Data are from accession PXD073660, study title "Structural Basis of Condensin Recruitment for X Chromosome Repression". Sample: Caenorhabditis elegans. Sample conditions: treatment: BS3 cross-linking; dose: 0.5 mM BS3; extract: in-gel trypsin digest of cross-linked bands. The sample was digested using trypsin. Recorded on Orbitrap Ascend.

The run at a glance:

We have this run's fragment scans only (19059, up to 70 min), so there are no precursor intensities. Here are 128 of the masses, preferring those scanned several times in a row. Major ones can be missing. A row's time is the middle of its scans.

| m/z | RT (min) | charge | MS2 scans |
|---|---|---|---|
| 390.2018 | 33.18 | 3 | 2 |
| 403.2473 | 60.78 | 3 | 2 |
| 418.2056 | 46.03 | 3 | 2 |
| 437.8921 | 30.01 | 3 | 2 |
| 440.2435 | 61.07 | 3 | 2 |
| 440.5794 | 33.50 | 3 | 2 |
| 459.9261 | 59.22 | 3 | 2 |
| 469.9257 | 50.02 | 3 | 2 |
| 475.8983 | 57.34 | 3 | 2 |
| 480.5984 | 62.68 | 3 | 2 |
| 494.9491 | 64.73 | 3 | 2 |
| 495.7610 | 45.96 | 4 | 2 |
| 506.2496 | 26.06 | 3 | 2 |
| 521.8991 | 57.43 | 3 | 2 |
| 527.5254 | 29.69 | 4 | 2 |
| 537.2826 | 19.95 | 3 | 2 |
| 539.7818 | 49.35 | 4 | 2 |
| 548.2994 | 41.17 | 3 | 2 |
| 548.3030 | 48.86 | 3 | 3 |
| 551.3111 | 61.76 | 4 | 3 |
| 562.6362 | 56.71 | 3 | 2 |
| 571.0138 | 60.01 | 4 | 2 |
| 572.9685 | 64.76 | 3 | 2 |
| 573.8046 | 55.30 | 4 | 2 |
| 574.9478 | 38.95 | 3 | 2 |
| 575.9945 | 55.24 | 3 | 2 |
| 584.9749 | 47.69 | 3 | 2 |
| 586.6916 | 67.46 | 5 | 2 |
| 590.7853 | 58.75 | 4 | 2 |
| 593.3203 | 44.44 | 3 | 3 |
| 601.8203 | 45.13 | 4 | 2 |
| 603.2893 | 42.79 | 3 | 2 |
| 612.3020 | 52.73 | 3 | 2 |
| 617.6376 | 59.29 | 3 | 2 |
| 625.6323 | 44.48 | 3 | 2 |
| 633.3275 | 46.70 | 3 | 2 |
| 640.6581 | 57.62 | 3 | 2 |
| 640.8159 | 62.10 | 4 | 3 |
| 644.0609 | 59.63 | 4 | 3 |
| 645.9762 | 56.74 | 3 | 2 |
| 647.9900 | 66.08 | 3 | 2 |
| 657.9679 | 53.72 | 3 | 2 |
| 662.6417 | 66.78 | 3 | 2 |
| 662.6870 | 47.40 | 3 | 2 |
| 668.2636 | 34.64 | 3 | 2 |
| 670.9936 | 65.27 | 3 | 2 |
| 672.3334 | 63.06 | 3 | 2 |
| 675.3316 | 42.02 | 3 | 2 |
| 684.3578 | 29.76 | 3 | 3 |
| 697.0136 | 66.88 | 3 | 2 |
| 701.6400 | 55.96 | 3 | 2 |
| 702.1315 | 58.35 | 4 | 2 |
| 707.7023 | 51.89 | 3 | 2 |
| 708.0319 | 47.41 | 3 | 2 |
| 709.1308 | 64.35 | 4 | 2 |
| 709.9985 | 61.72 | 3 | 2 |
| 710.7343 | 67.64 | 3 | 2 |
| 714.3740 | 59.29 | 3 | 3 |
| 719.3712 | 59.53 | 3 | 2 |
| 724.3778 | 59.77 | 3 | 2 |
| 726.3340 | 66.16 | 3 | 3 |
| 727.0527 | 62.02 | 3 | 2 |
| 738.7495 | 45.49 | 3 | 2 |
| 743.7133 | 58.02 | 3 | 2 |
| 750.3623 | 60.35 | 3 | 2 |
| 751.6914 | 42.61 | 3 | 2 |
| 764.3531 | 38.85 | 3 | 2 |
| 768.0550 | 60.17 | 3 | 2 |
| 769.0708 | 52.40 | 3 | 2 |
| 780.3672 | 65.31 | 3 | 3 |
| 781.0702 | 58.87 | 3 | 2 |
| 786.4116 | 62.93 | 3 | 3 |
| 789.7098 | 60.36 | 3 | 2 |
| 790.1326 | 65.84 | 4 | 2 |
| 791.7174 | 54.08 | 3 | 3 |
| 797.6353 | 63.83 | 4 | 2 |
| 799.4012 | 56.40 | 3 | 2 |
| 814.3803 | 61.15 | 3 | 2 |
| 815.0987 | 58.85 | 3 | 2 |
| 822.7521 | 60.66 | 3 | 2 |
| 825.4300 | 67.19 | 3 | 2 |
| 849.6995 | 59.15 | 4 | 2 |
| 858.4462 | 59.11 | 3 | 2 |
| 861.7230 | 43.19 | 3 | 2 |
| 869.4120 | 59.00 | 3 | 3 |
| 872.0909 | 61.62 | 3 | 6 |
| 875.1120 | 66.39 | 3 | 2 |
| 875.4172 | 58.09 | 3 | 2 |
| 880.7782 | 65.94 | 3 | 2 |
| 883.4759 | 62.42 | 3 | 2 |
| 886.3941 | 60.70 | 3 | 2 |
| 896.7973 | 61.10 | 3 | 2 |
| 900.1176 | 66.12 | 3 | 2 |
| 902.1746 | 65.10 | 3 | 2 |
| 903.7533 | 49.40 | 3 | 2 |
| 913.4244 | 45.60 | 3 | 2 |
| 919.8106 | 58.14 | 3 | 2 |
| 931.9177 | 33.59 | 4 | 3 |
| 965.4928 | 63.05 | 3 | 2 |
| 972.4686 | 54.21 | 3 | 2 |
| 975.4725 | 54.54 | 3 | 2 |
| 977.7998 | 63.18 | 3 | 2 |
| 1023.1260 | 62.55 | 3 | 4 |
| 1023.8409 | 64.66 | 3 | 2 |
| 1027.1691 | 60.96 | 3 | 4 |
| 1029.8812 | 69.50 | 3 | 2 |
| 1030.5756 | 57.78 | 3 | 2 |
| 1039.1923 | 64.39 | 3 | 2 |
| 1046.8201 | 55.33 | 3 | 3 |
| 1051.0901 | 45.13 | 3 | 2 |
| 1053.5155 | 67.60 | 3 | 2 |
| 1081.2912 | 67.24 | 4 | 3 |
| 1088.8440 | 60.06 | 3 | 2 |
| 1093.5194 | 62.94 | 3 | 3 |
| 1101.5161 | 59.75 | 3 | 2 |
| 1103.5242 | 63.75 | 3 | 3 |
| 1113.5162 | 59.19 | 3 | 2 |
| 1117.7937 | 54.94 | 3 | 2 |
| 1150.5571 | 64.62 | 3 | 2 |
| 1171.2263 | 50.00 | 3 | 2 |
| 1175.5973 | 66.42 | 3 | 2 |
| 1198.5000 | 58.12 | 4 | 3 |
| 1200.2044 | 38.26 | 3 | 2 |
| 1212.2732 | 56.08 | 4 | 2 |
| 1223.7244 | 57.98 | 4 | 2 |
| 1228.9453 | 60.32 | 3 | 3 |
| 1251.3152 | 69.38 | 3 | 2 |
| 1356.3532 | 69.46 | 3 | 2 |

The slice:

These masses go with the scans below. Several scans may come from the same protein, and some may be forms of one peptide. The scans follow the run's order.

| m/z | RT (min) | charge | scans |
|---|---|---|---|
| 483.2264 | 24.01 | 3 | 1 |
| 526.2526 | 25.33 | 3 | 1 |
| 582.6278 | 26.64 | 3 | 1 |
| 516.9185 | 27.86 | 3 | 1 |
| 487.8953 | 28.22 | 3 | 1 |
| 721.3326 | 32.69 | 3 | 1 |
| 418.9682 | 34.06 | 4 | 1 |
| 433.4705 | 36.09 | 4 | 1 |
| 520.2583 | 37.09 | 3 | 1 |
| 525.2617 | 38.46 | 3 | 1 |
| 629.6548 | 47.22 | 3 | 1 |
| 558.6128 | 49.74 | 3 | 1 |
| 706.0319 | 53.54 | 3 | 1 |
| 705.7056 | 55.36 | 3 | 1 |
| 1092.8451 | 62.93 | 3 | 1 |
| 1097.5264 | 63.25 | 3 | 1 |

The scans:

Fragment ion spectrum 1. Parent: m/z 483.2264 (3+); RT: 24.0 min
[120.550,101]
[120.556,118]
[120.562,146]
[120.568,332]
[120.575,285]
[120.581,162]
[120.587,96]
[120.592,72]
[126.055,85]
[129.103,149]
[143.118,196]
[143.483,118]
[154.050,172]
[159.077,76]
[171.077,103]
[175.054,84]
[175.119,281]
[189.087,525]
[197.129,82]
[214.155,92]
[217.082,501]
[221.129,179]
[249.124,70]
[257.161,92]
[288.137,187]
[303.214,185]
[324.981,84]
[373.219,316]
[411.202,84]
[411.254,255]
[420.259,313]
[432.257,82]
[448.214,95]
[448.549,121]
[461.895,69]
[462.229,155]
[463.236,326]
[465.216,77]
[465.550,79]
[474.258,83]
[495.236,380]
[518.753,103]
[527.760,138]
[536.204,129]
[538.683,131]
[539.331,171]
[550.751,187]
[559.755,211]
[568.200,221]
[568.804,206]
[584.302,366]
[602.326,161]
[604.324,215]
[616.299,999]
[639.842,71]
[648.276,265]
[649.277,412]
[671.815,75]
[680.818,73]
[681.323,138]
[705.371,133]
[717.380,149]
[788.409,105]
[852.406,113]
Annotation:
* 175.119 = y1 +R
* 303.214 = y2 +K
* 432.257 = y3 +E
* 705.371 = y5 +C(+57.02)L
* 852.406 = y6 +M(+15.99)
* 495.236 = y7 2+ +H
* 559.755 = y8 2+ +E
* 616.299 = y9 2+ +L
* 411.202 = y9 3+
* 680.818 = y10 2+ +E
* 217.082 = b2 +SE
* 788.409 = y6-CH4SO
* 463.236 = y7-CH4SO 2+
* 527.760 = y8-CH4SO 2+
* 550.751 = y8-H2O 2+
* 584.302 = y9-CH4SO 2+
* 671.815 = y10-H2O 2+
* 189.087 = a2
* 461.895 = precursor-CH4SO 3+
Candidate sequences: {"SELEHM(+15.99)C(+57.02)LEKR": "very strong, 99%"}
Source protein: Chromosome condensation protein dpy-27 (dpy-27, P48996)

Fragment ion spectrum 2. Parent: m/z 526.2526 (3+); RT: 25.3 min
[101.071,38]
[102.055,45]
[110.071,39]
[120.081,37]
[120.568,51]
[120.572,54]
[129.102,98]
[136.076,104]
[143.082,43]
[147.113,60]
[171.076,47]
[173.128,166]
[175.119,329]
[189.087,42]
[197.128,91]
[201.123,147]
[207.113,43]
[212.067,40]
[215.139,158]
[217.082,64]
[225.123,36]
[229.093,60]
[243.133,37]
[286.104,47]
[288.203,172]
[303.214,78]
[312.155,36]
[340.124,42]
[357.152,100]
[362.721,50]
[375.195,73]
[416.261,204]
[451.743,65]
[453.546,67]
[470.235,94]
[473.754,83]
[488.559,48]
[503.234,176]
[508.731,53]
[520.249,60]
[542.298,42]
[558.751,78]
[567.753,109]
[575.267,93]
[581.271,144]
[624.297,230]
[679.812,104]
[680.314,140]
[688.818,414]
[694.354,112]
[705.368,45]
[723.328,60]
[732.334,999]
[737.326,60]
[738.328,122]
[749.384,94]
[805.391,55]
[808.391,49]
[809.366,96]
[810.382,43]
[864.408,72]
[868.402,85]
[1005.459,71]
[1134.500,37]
Relative to scan 1, the neutral mass is about 129.08 Da heavier. The peaks in common include scan 1's y1, y2 and y5. Moved by the same mass, divided by the ion's charge: that scan's y8 2+ to 624.297 (y9 2+ here).
Annotation:
* 175.119 = y1 +R
* 303.214 = y2 +K
* 705.368 = y5 +C(+57.02)LE
* 868.402 = y6 +M(+31.99)
* 1005.459 = y7 +H
* 503.234 = y7 2+
* 1134.500 = y8 +E
* 567.753 = y8 2+
* 624.297 = y9 2+ +L
* 688.818 = y10 2+ +E
* 732.334 = y11 2+ +S
* 488.559 = y11 3+
* 201.123 = b2 +LS
* 558.751 = y8-H2O 2+
* 679.812 = y10-H2O 2+
* 723.328 = y11-H2O 2+
* 312.155 = b3-H2O
* 173.128 = a2
* 520.249 = precursor-H2O 3+
* 189.087 = internal SE-CO
* 215.139 = internal EL-CO
* 217.082 = internal SE
* 225.123 = internal EL-H2O
* 243.133 = internal EL
* 102.055 = imm E
* 110.071 = imm H
* 680.314 = y10-H2O 2+ isotope
Candidate sequences: {"LSELEHM(+31.99)C(+57.02)LEKR": "strong, 90%"}
Source protein: Chromosome condensation protein dpy-27 (dpy-27, P48996)

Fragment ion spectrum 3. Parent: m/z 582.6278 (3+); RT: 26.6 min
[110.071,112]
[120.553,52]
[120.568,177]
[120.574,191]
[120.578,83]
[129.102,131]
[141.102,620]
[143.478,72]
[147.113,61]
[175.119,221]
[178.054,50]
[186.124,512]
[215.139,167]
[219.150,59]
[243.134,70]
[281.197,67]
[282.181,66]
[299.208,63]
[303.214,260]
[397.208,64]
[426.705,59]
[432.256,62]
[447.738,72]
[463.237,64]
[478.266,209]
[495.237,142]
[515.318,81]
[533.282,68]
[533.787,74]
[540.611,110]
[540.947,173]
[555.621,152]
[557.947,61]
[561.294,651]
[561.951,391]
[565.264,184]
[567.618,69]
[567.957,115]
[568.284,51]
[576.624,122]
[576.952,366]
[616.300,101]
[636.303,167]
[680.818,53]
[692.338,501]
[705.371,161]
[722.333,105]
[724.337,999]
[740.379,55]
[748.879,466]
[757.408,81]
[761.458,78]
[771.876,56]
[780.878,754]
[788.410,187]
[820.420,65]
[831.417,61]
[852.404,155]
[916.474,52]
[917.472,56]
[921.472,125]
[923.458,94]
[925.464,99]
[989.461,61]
Against scan 1, this peptide measures about 298.20 Da heavier. Recurring here: scan 1's y1, y2, y3, y5, y6, y7 2+, y9 2+ and y10 2+.
Annotation:
* 175.119 = y1 +R
* 303.214 = y2 +K
* 432.256 = y3 +E
* 705.371 = y5 +C(+57.02)L
* 852.404 = y6 +M(+15.99)
* 426.705 = y6 2+
* 989.461 = y7 +H
* 495.237 = y7 2+
* 616.300 = y9 2+ +LE
* 680.818 = y10 2+ +E
* 724.337 = y11 2+ +S
* 780.878 = y12 2+ +L
* 299.208 = b2 +K(+57.02)L
* 757.408 = b6
* 447.738 = b7 2+ +H
* 722.333 = b11 2+
* 788.410 = y6-CH4SO
* 925.464 = y7-CH4SO
* 463.237 = y7-CH4SO 2+
* 692.338 = y11-CH4SO 2+
* 748.879 = y12-CH4SO 2+
* 771.876 = y12-H2O 2+
* 281.197 = b2-H2O
* 282.181 = b2-NH3
* 141.102 = b2-H2O 2+
* 740.379 = b6-NH3
* 561.294 = precursor-CH4SO 3+
* 576.624 = precursor-H2O 3+
* 576.952 = precursor-NH3 3+
* 215.139 = internal EL-CO
* 243.134 = internal EL
* 110.071 = imm H
Candidate sequences: {"K(+57.02)LSELEHM(+15.99)C(+57.02)LEKR": "moderate, 75%", "(+57.02)-KLSELEHM(+15.99)C(+57.02)LEKR": "very weak, 15%"}
Source protein: Chromosome condensation protein dpy-27 (dpy-27, P48996)

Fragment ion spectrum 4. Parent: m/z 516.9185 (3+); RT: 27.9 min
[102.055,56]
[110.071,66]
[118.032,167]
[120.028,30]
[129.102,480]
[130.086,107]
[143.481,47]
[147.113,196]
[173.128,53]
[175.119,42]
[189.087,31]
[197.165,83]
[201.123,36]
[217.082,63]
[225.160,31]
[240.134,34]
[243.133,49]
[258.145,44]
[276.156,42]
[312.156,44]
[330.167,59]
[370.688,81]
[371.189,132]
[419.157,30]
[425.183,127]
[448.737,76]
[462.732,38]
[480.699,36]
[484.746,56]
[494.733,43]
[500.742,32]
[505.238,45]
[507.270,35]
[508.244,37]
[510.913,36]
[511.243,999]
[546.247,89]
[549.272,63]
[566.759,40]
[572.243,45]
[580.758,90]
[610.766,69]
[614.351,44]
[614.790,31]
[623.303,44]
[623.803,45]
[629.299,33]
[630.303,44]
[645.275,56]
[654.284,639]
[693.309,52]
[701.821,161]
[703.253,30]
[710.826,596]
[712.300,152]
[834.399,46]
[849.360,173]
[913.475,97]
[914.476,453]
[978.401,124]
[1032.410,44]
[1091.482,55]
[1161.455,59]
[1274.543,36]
Annotation:
* 147.113 = y1 +K
* 276.156 = y2 +E
* 549.272 = y4 +C(+57.02)L
* 712.300 = y5 +M(+31.99)
* 849.360 = y6 +H
* 425.183 = y6 2+
* 978.401 = y7 +E
* 1091.482 = y8 +L
* 546.247 = y8 2+
* 610.766 = y9 2+ +E
* 654.284 = y10 2+ +S
* 710.826 = y11 2+ +L
* 500.742 = b8 2+
* 580.758 = b9 2+ +C(+57.02)
* 701.821 = b11 2+ +LE
* 129.102 = y1-H2O
* 130.086 = y1-NH3
* 258.145 = y2-H2O
* 480.699 = y7-H2O 2+
* 645.275 = y10-H2O 2+
* 225.160 = b2-NH3
* 572.243 = b9-NH3 2+
* 693.309 = b11-NH3 2+
* 510.913 = precursor-H2O 3+
* 511.243 = precursor-NH3 3+
* 173.128 = internal LS-CO
* 189.087 = internal SE-CO
* 201.123 = internal LS
* 217.082 = internal SE
* 243.133 = internal EL
* 312.156 = internal LSE-H2O
* 330.167 = internal LSE
* 102.055 = imm E
* 110.071 = imm H
Candidate sequences: {"KLSELEHM(+31.99)C(+57.02)LEK": "strong, 90%"}
Source protein: Chromosome condensation protein dpy-27 (dpy-27, P48996)

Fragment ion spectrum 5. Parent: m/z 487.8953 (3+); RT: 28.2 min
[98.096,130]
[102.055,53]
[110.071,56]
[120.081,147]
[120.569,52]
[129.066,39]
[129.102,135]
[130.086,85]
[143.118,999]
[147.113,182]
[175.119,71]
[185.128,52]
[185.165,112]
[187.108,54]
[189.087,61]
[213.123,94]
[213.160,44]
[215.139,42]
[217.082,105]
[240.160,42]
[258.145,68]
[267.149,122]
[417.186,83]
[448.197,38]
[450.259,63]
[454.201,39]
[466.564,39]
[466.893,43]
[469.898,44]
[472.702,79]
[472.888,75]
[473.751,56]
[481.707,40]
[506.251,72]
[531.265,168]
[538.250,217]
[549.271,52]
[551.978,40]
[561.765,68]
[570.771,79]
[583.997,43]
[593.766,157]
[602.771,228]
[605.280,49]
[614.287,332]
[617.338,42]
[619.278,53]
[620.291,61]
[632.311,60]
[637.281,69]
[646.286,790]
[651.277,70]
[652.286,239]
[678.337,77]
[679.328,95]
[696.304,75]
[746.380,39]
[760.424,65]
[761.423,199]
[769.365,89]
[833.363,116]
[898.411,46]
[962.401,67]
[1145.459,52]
Annotation:
* 147.113 = y1 +K
* 549.271 = y4 +C(+57.02)LE
* 696.304 = y5 +M(+15.99)
* 833.363 = y6 +H
* 417.186 = y6 2+
* 962.401 = y7 +E
* 481.707 = y7 2+
* 538.250 = y8 2+ +L
* 602.771 = y9 2+ +E
* 646.286 = y10 2+ +S
* 258.145 = b2 +(+57.02)-LS
* 593.766 = b9 2+
* 129.102 = y1-H2O
* 130.086 = y1-NH3
* 531.265 = y4-H2O
* 632.311 = y5-CH4SO
* 769.365 = y6-CH4SO
* 898.411 = y7-CH4SO
* 472.702 = y7-H2O 2+
* 506.251 = y8-CH4SO 2+
* 570.771 = y9-CH4SO 2+
* 614.287 = y10-CH4SO 2+
* 637.281 = y10-H2O 2+
* 143.118 = a1
* 466.564 = precursor-CH4SO 3+
* 189.087 = internal SE-CO
* 217.082 = internal SE
* 102.055 = imm E
* 110.071 = imm H
Candidate sequences: {"(+57.02)-LSELEHM(+15.99)C(+57.02)LEK": "moderate, 80%"}
Source protein: Chromosome condensation protein dpy-27 (dpy-27, P48996), if the peptide is right

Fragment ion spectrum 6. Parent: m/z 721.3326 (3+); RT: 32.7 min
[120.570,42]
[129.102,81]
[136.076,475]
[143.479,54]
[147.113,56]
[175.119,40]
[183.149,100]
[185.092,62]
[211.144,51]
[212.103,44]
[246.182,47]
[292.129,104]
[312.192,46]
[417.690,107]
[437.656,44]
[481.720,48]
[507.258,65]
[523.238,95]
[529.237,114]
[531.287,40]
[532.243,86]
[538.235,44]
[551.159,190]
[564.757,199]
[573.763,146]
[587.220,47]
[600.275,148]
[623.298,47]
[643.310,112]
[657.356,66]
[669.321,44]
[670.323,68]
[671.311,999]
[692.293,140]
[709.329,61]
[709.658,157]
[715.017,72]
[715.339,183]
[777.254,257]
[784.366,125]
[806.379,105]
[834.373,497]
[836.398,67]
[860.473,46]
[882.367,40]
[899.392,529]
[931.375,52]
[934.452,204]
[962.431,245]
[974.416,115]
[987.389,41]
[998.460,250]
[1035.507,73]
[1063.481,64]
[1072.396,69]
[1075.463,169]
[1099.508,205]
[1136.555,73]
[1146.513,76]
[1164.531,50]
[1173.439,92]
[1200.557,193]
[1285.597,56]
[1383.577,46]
Annotation:
* 147.113 = y1 +K
* 246.182 = y2 +V
* 507.258 = y4 +NM(+15.99)
* 670.323 = y5 +Y
* 784.366 = y6 +N
* 899.392 = y7 +D
* 998.460 = y8 +V
* 1099.508 = y9 +T
* 1200.557 = y10 +T
* 529.237 = b4
* 600.275 = b5 +A
* 671.311 = b6 +A
* 834.373 = b7 +Y
* 417.690 = b7 2+
* 962.431 = b8 +Q
* 481.720 = b8 2+
* 1063.481 = b9 +T
* 532.243 = b9 2+
* 1164.531 = b10 +T
* 129.102 = y1-H2O
* 882.367 = y7-NH3
* 1035.507 = y9-CH4SO
* 1136.555 = y10-CH4SO
* 292.129 = b5-NH3 2+
* 523.238 = b9-H2O 2+
* 1146.513 = b10-H2O
* 573.763 = b10-H2O 2+
* 623.298 = b11-H2O 2+
* 806.379 = a7
* 136.076 = imm Y
Candidate sequences: {"RE(+57.02)ADAAYQTTVDNYNM(+15.99)VK": "very weak, 25%", "READ(+57.02)AAYQTTVDNYNM(+15.99)VK": "very weak, 25%", "(+57.02)-READAAYQTTVDNYNM(+15.99)VK": "very weak, 15%"}
Source protein: Chromosome condensation protein dpy-27 (dpy-27, P48996), if the peptide is right

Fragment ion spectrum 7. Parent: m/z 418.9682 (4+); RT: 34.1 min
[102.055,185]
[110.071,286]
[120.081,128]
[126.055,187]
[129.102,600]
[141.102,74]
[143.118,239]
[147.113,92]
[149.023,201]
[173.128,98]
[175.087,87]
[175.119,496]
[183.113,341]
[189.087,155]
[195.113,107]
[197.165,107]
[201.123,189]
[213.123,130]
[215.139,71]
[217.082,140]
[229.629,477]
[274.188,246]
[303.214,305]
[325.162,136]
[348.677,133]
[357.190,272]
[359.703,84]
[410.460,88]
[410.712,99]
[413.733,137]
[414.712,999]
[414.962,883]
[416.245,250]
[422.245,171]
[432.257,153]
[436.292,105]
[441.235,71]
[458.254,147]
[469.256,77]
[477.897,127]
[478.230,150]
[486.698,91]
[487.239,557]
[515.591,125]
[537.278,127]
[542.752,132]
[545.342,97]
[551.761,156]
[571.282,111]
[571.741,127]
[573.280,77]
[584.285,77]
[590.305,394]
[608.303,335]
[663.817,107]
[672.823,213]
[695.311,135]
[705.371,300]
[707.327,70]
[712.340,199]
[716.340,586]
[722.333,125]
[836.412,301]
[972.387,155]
Compared with scan 2, this peptide measures about 96.11 Da heavier. Shared peaks include scan 2's y1, y2 and y5.
Annotation:
* 175.119 = y1 +R
* 303.214 = y2 +K
* 432.257 = y3 +E
* 545.342 = y4 +L
* 705.371 = y5 +C(+57.02)
* 836.412 = y6 +M
* 487.239 = y7 2+ +H
* 325.162 = y7 3+
* 551.761 = y8 2+ +E
* 608.303 = y9 2+ +L
* 672.823 = y10 2+ +E
* 716.340 = y11 2+ +S
* 477.897 = y11 3+
* 515.591 = y12 3+ +L
* 478.230 = y7-H2O 2+
* 542.752 = y8-H2O 2+
* 663.817 = y10-H2O 2+
* 441.235 = b4-NH3
* 410.712 = b7-NH3 2+
* 414.712 = precursor-NH3 4+
* 173.128 = internal LS-CO
* 183.113 = internal LS-H2O
* 189.087 = internal SE-CO
* 201.123 = internal LS
* 217.082 = internal SE
* 102.055 = imm E
* 110.071 = imm H
* 414.962 = precursor-NH3 4+ isotope
Candidate sequences: {"KLSELEHMC(+57.02)LEKR": "very strong, 99%"}
Source protein: Chromosome condensation protein dpy-27 (dpy-27, P48996)

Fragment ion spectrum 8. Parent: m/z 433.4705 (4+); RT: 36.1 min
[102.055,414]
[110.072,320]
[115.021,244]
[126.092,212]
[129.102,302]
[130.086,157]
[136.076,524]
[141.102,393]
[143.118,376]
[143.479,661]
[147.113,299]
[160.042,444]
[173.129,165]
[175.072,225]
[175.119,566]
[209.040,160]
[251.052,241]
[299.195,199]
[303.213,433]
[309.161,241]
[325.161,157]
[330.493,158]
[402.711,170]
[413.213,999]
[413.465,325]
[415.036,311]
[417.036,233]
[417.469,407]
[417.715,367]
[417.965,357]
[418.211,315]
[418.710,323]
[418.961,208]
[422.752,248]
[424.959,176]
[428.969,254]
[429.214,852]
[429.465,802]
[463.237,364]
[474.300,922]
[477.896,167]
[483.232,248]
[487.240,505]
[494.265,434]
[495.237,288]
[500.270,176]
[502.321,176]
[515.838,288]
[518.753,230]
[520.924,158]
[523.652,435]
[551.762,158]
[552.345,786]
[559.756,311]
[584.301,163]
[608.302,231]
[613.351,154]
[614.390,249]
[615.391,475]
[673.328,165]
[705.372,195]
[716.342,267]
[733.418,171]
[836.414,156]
Annotation:
* 175.119 = y1 +R
* 303.213 = y2 +K
* 705.372 = y5 +C(+57.02)LE
* 836.414 = y6 +M
* 418.710 = y6 2+
* 495.237 = y7 2+ +H(+15.99)
* 330.493 = y7 3+
* 559.756 = y8 2+ +E
* 483.232 = y11 3+ +SEL
* 520.924 = y12 3+ +L
* 500.270 = b4
* 613.351 = b5 +L
* 143.118 = a1
* 428.969 = precursor-H2O 4+
* 429.214 = precursor-NH3 4+
* 102.055 = imm E
* 110.072 = imm H
* 429.465 = precursor-NH3 4+ isotope
Candidate sequences: {"(+42.01)-KLSELEH(+15.99)MC(+57.02)LEKR": "weak, 40%", "(+42.01)-KLSELEHM(+15.99)C(+57.02)LEKR": "very weak, 20%", "K(+42.01)LSELEHM(+15.99)C(+57.02)LEKR": "very weak, 10%"}
Source protein: Chromosome condensation protein dpy-27 (dpy-27, P48996), if the peptide is right

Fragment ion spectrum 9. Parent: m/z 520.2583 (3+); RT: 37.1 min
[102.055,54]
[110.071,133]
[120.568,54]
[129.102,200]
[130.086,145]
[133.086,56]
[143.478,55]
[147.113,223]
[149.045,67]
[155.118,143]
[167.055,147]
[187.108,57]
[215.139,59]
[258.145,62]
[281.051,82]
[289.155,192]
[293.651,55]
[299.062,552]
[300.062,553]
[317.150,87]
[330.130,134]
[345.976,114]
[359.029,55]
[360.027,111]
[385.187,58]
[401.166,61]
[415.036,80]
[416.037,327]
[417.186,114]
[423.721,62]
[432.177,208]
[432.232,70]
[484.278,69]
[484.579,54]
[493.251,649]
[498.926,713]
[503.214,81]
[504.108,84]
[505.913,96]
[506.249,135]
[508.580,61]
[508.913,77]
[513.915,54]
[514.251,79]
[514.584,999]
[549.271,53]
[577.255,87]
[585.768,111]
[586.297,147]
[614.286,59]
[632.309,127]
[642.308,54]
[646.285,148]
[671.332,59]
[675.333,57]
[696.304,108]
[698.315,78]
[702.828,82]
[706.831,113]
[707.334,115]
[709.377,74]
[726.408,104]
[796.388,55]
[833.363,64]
Against scan 4, the neutral mass is about 10.02 Da heavier. Shared peaks include that scan's y1 and y4. Moved by the same mass, divided by the ion's charge: that scan's b9 2+ to 585.768, b11 2+ to 706.831.
Annotation:
* 147.113 = y1 +K
* 549.271 = y4 +C(+57.02)LE
* 696.304 = y5 +M(+15.99)
* 833.363 = y6 +H
* 417.186 = y6 2+
* 646.285 = y10 2+
* 702.828 = y11 2+ +L
* 155.118 = b1 +(+26.02)-K
* 484.278 = b4 +LSE
* 726.408 = b6 +LE
* 432.232 = b7 2+ +H
* 585.768 = b9 2+ +M(+15.99)C(+57.02)
* 642.308 = b10 2+ +L
* 706.831 = b11 2+ +E
* 129.102 = y1-H2O
* 130.086 = y1-NH3
* 258.145 = y2-H2O
* 632.309 = y5-CH4SO
* 385.187 = y6-CH4SO 2+
* 614.286 = y10-CH4SO 2+
* 709.377 = b6-NH3
* 423.721 = b7-NH3 2+
* 577.255 = b9-NH3 2+
* 698.315 = b11-NH3 2+
* 498.926 = precursor-CH4SO 3+
* 514.251 = precursor-H2O 3+
* 514.584 = precursor-NH3 3+
* 102.055 = imm E
* 110.071 = imm H
* 707.334 = b11 2+ isotope
Candidate sequences: {"(+26.02)-KLSELEHM(+15.99)C(+57.02)LEK": "strong, 90%"}
Source protein: Chromosome condensation protein dpy-27 (dpy-27, P48996)

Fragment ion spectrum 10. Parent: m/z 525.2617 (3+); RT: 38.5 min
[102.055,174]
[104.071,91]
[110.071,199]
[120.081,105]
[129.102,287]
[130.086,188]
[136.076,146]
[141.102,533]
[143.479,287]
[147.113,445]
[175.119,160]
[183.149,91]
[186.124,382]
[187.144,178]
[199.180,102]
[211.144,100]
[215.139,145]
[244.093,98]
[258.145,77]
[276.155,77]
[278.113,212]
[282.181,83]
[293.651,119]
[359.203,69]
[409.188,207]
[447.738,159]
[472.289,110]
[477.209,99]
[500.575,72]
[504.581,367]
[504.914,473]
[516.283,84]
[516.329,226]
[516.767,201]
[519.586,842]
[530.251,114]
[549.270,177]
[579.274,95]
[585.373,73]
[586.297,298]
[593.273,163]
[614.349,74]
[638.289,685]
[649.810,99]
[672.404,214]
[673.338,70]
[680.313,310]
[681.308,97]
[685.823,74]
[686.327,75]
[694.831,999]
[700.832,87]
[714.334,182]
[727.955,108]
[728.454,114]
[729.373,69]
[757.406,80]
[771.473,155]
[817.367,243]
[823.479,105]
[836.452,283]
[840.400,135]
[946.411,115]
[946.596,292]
Relative to scan 4, the neutral mass is about 25.03 Da heavier. The peaks in common include scan 4's y1, y2 and y4. Moved by the same mass, divided by the ion's charge: scan 4's b9 2+ to 593.273, b11 2+ to 714.334.
Annotation:
* 147.113 = y1 +K
* 276.155 = y2 +E
* 549.270 = y4 +C(+57.02)L
* 680.313 = y5 +M
* 817.367 = y6 +H
* 409.188 = y6 2+
* 946.411 = y7 +E
* 530.251 = y8 2+ +L
* 638.289 = y10 2+ +SE
* 694.831 = y11 2+ +L
* 258.145 = b4 2+
* 757.406 = b6 +LE
* 447.738 = b7 2+ +H
* 593.273 = b9 2+ +MC(+57.02)
* 649.810 = b10 2+ +L
* 714.334 = b11 2+ +E
* 129.102 = y1-H2O
* 130.086 = y1-NH3
* 685.823 = y11-H2O 2+
* 282.181 = b2-NH3
* 141.102 = b2-H2O 2+
* 519.586 = precursor-NH3 3+
* 102.055 = imm E
* 110.071 = imm H
* 686.327 = y11-H2O 2+ isotope
Candidate sequences: {"K(+57.02)LSELEHMC(+57.02)LEK": "moderate, 70%", "(+57.02)-KLSELEHMC(+57.02)LEK": "very weak, 20%"}
Source protein: Chromosome condensation protein dpy-27 (dpy-27, P48996)

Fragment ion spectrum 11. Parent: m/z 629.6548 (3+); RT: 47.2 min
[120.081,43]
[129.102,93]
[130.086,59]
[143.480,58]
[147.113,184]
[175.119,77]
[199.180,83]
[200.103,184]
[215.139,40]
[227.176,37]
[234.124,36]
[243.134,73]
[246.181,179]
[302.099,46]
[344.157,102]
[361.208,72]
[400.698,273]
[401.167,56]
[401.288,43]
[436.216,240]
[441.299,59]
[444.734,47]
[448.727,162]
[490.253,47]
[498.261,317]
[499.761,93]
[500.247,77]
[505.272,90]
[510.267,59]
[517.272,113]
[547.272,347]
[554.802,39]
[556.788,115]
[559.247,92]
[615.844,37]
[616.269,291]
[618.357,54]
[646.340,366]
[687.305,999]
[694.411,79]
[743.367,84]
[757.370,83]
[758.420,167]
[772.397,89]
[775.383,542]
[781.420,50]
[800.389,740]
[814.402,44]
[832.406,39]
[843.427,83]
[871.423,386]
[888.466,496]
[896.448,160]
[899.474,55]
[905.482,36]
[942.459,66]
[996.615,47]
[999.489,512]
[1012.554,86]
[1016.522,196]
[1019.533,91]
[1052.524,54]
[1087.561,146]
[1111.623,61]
Annotation:
* 147.113 = y1 +K
* 246.181 = y2 +V
* 361.208 = y3 +D
* 490.253 = y4 +E
* 547.272 = y5 +G
* 646.340 = y6 +V
* 775.383 = y7 +E
* 888.466 = y8 +L
* 444.734 = y8 2+
* 1016.522 = y9 +Q
* 1087.561 = y10 +A
* 616.269 = b5
* 687.305 = b6 +A
* 344.157 = b6 2+
* 800.389 = b7 +L
* 400.698 = b7 2+
* 871.423 = b8 +A
* 436.216 = b8 2+
* 999.489 = b9 +Q
* 500.247 = b9 2+
* 556.788 = b10 2+ +L
* 129.102 = y1-H2O
* 130.086 = y1-NH3
* 757.370 = y7-H2O
* 499.761 = y9-H2O 2+
* 772.397 = a7
* 843.427 = a8
* 200.103 = internal AQ
* 215.139 = internal LE-CO
* 243.134 = internal LE
* 302.099 = internal GED
* 401.167 = internal VGED
Candidate sequences: {"RSEAD(+57.02)ALAQLEVGEDVK": "very weak, 25%", "RSE(+57.02)ADALAQLEVGEDVK": "very weak, 25%", "(+57.02)-RSEADALAQLEVGEDVK": "very weak, 15%"}
Source protein: Chromosome condensation protein dpy-27 (dpy-27, P48996), if the peptide is right

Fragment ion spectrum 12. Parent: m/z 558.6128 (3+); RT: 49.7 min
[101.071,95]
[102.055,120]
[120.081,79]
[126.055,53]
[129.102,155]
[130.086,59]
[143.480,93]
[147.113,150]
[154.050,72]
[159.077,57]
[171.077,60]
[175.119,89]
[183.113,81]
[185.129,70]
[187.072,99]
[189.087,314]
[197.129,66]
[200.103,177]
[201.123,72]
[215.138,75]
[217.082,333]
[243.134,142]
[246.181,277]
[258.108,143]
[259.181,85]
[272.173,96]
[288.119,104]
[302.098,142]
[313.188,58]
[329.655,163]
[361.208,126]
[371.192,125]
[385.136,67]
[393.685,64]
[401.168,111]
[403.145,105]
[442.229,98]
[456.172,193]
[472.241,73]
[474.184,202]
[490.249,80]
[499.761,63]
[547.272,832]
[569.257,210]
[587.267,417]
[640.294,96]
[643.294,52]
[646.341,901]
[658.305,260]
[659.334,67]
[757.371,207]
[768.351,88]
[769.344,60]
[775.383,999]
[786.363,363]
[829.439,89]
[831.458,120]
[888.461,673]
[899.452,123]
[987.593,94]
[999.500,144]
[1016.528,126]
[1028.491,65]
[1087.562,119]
Annotation:
* 147.113 = y1 +K
* 246.181 = y2 +V
* 361.208 = y3 +D
* 490.249 = y4 +E
* 547.272 = y5 +G
* 646.341 = y6 +V
* 775.383 = y7 +E
* 888.461 = y8 +L
* 1016.528 = y9 +Q
* 1087.562 = y10 +A
* 217.082 = b2 +SE
* 288.119 = b3 +A
* 403.145 = b4 +D
* 474.184 = b5 +A
* 587.267 = b6 +L
* 658.305 = b7 +A
* 786.363 = b8 +Q
* 899.452 = b9 +L
* 1028.491 = b10 +E
* 129.102 = y1-H2O
* 130.086 = y1-NH3
* 472.241 = y4-H2O
* 757.371 = y7-H2O
* 999.500 = y9-NH3
* 499.761 = y9-H2O 2+
* 385.136 = b4-H2O
* 456.172 = b5-H2O
* 569.257 = b6-H2O
* 640.294 = b7-H2O
* 768.351 = b8-H2O
* 769.344 = b8-NH3
* 189.087 = a2
* 159.077 = internal AD-CO
* 185.129 = internal AL
* 187.072 = internal AD
* 200.103 = internal AQ
* 215.138 = internal LE-CO
* 243.134 = internal LE
* 258.108 = internal ADA
* 302.098 = internal GED
* 313.188 = internal LAQ
* 371.192 = internal QLE
* 401.168 = internal VGED
* 442.229 = internal AQLE
* 101.071 = imm Q
* 102.055 = imm E
Candidate sequences: {"SEADALAQLEVGEDVK": "very strong, 99%"}
Source protein: Chromosome condensation protein dpy-27 (dpy-27, P48996)

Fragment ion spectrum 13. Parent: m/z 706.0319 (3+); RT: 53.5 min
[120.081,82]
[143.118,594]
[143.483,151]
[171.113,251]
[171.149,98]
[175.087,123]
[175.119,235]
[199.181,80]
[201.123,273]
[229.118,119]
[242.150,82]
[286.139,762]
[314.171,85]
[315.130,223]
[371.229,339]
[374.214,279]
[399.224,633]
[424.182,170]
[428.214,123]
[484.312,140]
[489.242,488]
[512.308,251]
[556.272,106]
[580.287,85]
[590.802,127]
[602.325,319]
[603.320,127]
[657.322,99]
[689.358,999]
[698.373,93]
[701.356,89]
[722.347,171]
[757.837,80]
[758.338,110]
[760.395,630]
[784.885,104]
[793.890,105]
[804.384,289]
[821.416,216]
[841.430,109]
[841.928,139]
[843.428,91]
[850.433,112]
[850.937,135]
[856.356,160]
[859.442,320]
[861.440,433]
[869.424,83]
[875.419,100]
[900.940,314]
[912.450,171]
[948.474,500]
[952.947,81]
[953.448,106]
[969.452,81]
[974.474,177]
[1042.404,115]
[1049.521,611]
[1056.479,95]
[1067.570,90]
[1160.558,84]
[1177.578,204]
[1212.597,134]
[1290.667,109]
Annotation:
* 175.119 = y1 +R
* 374.214 = y3 +AQ
* 489.242 = y4 +D
* 602.325 = y5 +I
* 689.358 = y6 +S
* 760.395 = y7 +A
* 861.440 = y8 +T
* 948.474 = y9 +S
* 1049.521 = y10 +T
* 1177.578 = y11 +Q
* 1290.667 = y12 +L
* 859.442 = y16 2+
* 171.113 = b2 +GI
* 286.139 = b3 +D
* 399.224 = b4 +I
* 512.308 = b5 +I
* 698.373 = b7 +N(+0.98)A
* 1067.570 = b10 +QLQ
* 843.428 = y8-H2O
* 1160.558 = y11-NH3
* 580.287 = y11-H2O 2+
* 701.356 = y13-NH3 2+
* 793.890 = y15-H2O 2+
* 850.433 = y16-H2O 2+
* 143.118 = a2
* 371.229 = a4
* 484.312 = a5
* 201.123 = internal SI
* 229.118 = internal ID
* 242.150 = internal QL
* 315.130 = internal N(+0.98)AQ
* 428.214 = internal IN(+0.98)AQ
* 850.937 = y16-H2O 2+ isotope
Candidate sequences: {"GIDIIN(+0.98)AQLQTSTASIDAQR": "strong, 95%"}
Source protein: Chromosome condensation protein dpy-27 (dpy-27, P48996)

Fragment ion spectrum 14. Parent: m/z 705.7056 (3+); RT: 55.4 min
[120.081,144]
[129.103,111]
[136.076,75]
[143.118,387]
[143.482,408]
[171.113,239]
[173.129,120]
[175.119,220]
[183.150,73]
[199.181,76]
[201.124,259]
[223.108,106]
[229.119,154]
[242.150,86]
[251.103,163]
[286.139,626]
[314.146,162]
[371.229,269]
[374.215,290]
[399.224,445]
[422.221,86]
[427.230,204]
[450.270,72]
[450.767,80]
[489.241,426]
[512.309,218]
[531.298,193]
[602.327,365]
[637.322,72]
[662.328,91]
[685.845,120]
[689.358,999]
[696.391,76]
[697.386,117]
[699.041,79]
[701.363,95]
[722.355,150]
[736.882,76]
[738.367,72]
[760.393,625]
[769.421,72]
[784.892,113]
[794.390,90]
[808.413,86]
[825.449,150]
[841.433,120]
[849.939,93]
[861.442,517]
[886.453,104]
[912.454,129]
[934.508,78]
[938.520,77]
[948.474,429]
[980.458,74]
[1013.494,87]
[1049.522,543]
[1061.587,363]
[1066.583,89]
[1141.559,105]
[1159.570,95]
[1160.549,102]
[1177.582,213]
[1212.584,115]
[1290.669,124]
Relative to scan 13, the neutral mass is about 0.98 Da lighter. Recurring here: that scan's y5, y6, y7, y8, y9, y10, y11 and y12. Moved by the same mass: scan 13's b7 to 697.386, b10 to 1066.583.
Annotation:
* 175.119 = y1 +R
* 374.215 = y3 +AQ
* 489.241 = y4 +D
* 602.327 = y5 +I
* 689.358 = y6 +S
* 760.393 = y7 +A
* 861.442 = y8 +T
* 948.474 = y9 +S
* 1049.522 = y10 +T
* 1177.582 = y11 +Q
* 1290.669 = y12 +L
* 171.113 = b2 +GI
* 286.139 = b3 +D
* 399.224 = b4 +I
* 512.309 = b5 +I
* 697.386 = b7 +NA
* 825.449 = b8 +Q
* 1066.583 = b10 +LQ
* 422.221 = y8-H2O 2+
* 1159.570 = y11-H2O
* 1160.549 = y11-NH3
* 637.322 = y12-NH3 2+
* 849.939 = y16-H2O 2+
* 808.413 = b8-NH3
* 143.118 = a2
* 371.229 = a4
* 173.129 = internal SI-CO
* 201.124 = internal SI
* 229.119 = internal ID
* 242.150 = internal QL
* 314.146 = internal NAQ
* 427.230 = internal INAQ
Candidate sequences: {"GIDIINAQLQTSTASIDAQR": "very strong, 99%"}
Source protein: Chromosome condensation protein dpy-27 (dpy-27, P48996)

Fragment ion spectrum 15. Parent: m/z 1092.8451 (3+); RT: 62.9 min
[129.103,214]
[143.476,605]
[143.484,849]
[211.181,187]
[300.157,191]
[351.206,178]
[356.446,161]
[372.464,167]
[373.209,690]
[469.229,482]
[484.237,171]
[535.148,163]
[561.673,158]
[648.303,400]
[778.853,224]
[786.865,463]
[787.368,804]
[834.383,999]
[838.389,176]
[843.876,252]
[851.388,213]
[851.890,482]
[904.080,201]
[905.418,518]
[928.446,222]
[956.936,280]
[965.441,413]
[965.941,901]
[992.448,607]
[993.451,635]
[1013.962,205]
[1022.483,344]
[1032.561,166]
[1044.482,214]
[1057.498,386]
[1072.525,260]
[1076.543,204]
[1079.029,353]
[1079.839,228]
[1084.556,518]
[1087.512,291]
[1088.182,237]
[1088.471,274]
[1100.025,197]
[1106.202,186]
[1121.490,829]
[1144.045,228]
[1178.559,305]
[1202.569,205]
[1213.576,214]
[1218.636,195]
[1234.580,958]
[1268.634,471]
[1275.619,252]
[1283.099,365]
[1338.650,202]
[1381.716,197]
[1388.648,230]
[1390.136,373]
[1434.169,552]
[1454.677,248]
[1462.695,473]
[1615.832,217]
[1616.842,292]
Annotation:
* 373.209 = y3 +PEK
* 648.303 = y5 +M(+15.99)Q
* 834.383 = y6 +W
* 905.418 = y7 +A
* 992.448 = y8 +S
* 1121.490 = y9 +E
* 1234.580 = y10 +I
* 1462.695 = y12 +DI
* 786.865 = b14 2+
* 851.388 = b15 2+ +E
* 965.441 = b17 2+ +LD
* 1388.648 = b24 2+
* 129.103 = y1-H2O
* 484.237 = y4-NH3
* 1057.498 = y9-CH4SO
* 956.936 = b17-NH3 2+
* 1213.576 = b22-NH3 2+
* 787.368 = b14 2+ isotope
* 965.941 = b17 2+ isotope
* 993.451 = y8 isotope
Candidate sequences: {"IIDDLENK(+27.99)TMADNAELDIIESAWM(+15.99)QPEK": "very weak, 30%"}
Source protein: Chromosome condensation protein dpy-27 (dpy-27, P48996), if the peptide is right

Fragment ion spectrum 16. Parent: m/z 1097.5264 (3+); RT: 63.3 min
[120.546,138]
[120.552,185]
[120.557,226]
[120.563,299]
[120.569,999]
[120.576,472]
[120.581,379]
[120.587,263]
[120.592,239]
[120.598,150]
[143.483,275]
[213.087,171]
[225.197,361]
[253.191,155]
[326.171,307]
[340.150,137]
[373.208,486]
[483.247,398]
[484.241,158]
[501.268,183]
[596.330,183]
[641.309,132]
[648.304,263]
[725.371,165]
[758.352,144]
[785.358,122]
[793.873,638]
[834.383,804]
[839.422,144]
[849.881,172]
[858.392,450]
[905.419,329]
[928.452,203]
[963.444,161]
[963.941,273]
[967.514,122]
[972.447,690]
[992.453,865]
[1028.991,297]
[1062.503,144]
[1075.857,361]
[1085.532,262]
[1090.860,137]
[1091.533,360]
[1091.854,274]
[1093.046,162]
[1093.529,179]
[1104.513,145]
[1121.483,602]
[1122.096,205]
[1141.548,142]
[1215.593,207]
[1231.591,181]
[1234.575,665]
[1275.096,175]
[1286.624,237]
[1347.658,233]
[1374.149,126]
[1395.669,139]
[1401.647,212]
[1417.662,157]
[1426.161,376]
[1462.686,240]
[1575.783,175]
Annotation: nothing assigned
Candidate sequences: unidentified

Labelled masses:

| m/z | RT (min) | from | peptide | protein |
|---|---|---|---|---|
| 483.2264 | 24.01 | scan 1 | SELEHM(+15.99)C(+57.02)LEKR | dpy-27 |
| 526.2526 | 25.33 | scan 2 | LSELEHM(+31.99)C(+57.02)LEKR | dpy-27 |
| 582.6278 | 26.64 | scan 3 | K(+57.02)LSELEHM(+15.99)C(+57.02)LEKR (site uncertain) | dpy-27 |
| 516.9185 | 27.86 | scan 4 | KLSELEHM(+31.99)C(+57.02)LEK | dpy-27 |
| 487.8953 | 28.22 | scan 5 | (+57.02)-LSELEHM(+15.99)C(+57.02)LEK (uncertain) | dpy-27, if the peptide is right |
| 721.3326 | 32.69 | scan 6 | RE(+57.02)ADAAYQTTVDNYNM(+15.99)VK (only a guess) | dpy-27, if the peptide is right |
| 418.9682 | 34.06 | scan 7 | KLSELEHMC(+57.02)LEKR | dpy-27 |
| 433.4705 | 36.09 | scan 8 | (+42.01)-KLSELEH(+15.99)MC(+57.02)LEKR (only a guess) | dpy-27, if the peptide is right |
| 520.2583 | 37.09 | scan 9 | (+26.02)-KLSELEHM(+15.99)C(+57.02)LEK | dpy-27 |
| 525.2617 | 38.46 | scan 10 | K(+57.02)LSELEHMC(+57.02)LEK (site uncertain) | dpy-27 |
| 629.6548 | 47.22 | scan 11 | RSEAD(+57.02)ALAQLEVGEDVK (only a guess) | dpy-27, if the peptide is right |
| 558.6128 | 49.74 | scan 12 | SEADALAQLEVGEDVK | dpy-27 |
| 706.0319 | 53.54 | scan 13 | GIDIIN(+0.98)AQLQTSTASIDAQR | dpy-27 |
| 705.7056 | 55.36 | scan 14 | GIDIINAQLQTSTASIDAQR | dpy-27 |
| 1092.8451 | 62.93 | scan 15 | IIDDLENK(+27.99)TMADNAELDIIESAWM(+15.99)QPEK (only a guess) | dpy-27, if the peptide is right |
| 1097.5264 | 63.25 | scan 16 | not assigned | - |

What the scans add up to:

- Scans 1, 2, 3, 4, 7, 9, 10, 12, 13 and 14: 6 peptides of Chromosome condensation protein dpy-27 (dpy-27, P48996). These scans cover residues 952-1000 of its 1469 residues. Scans 5, 6, 8, 11 and 15 may belong here too.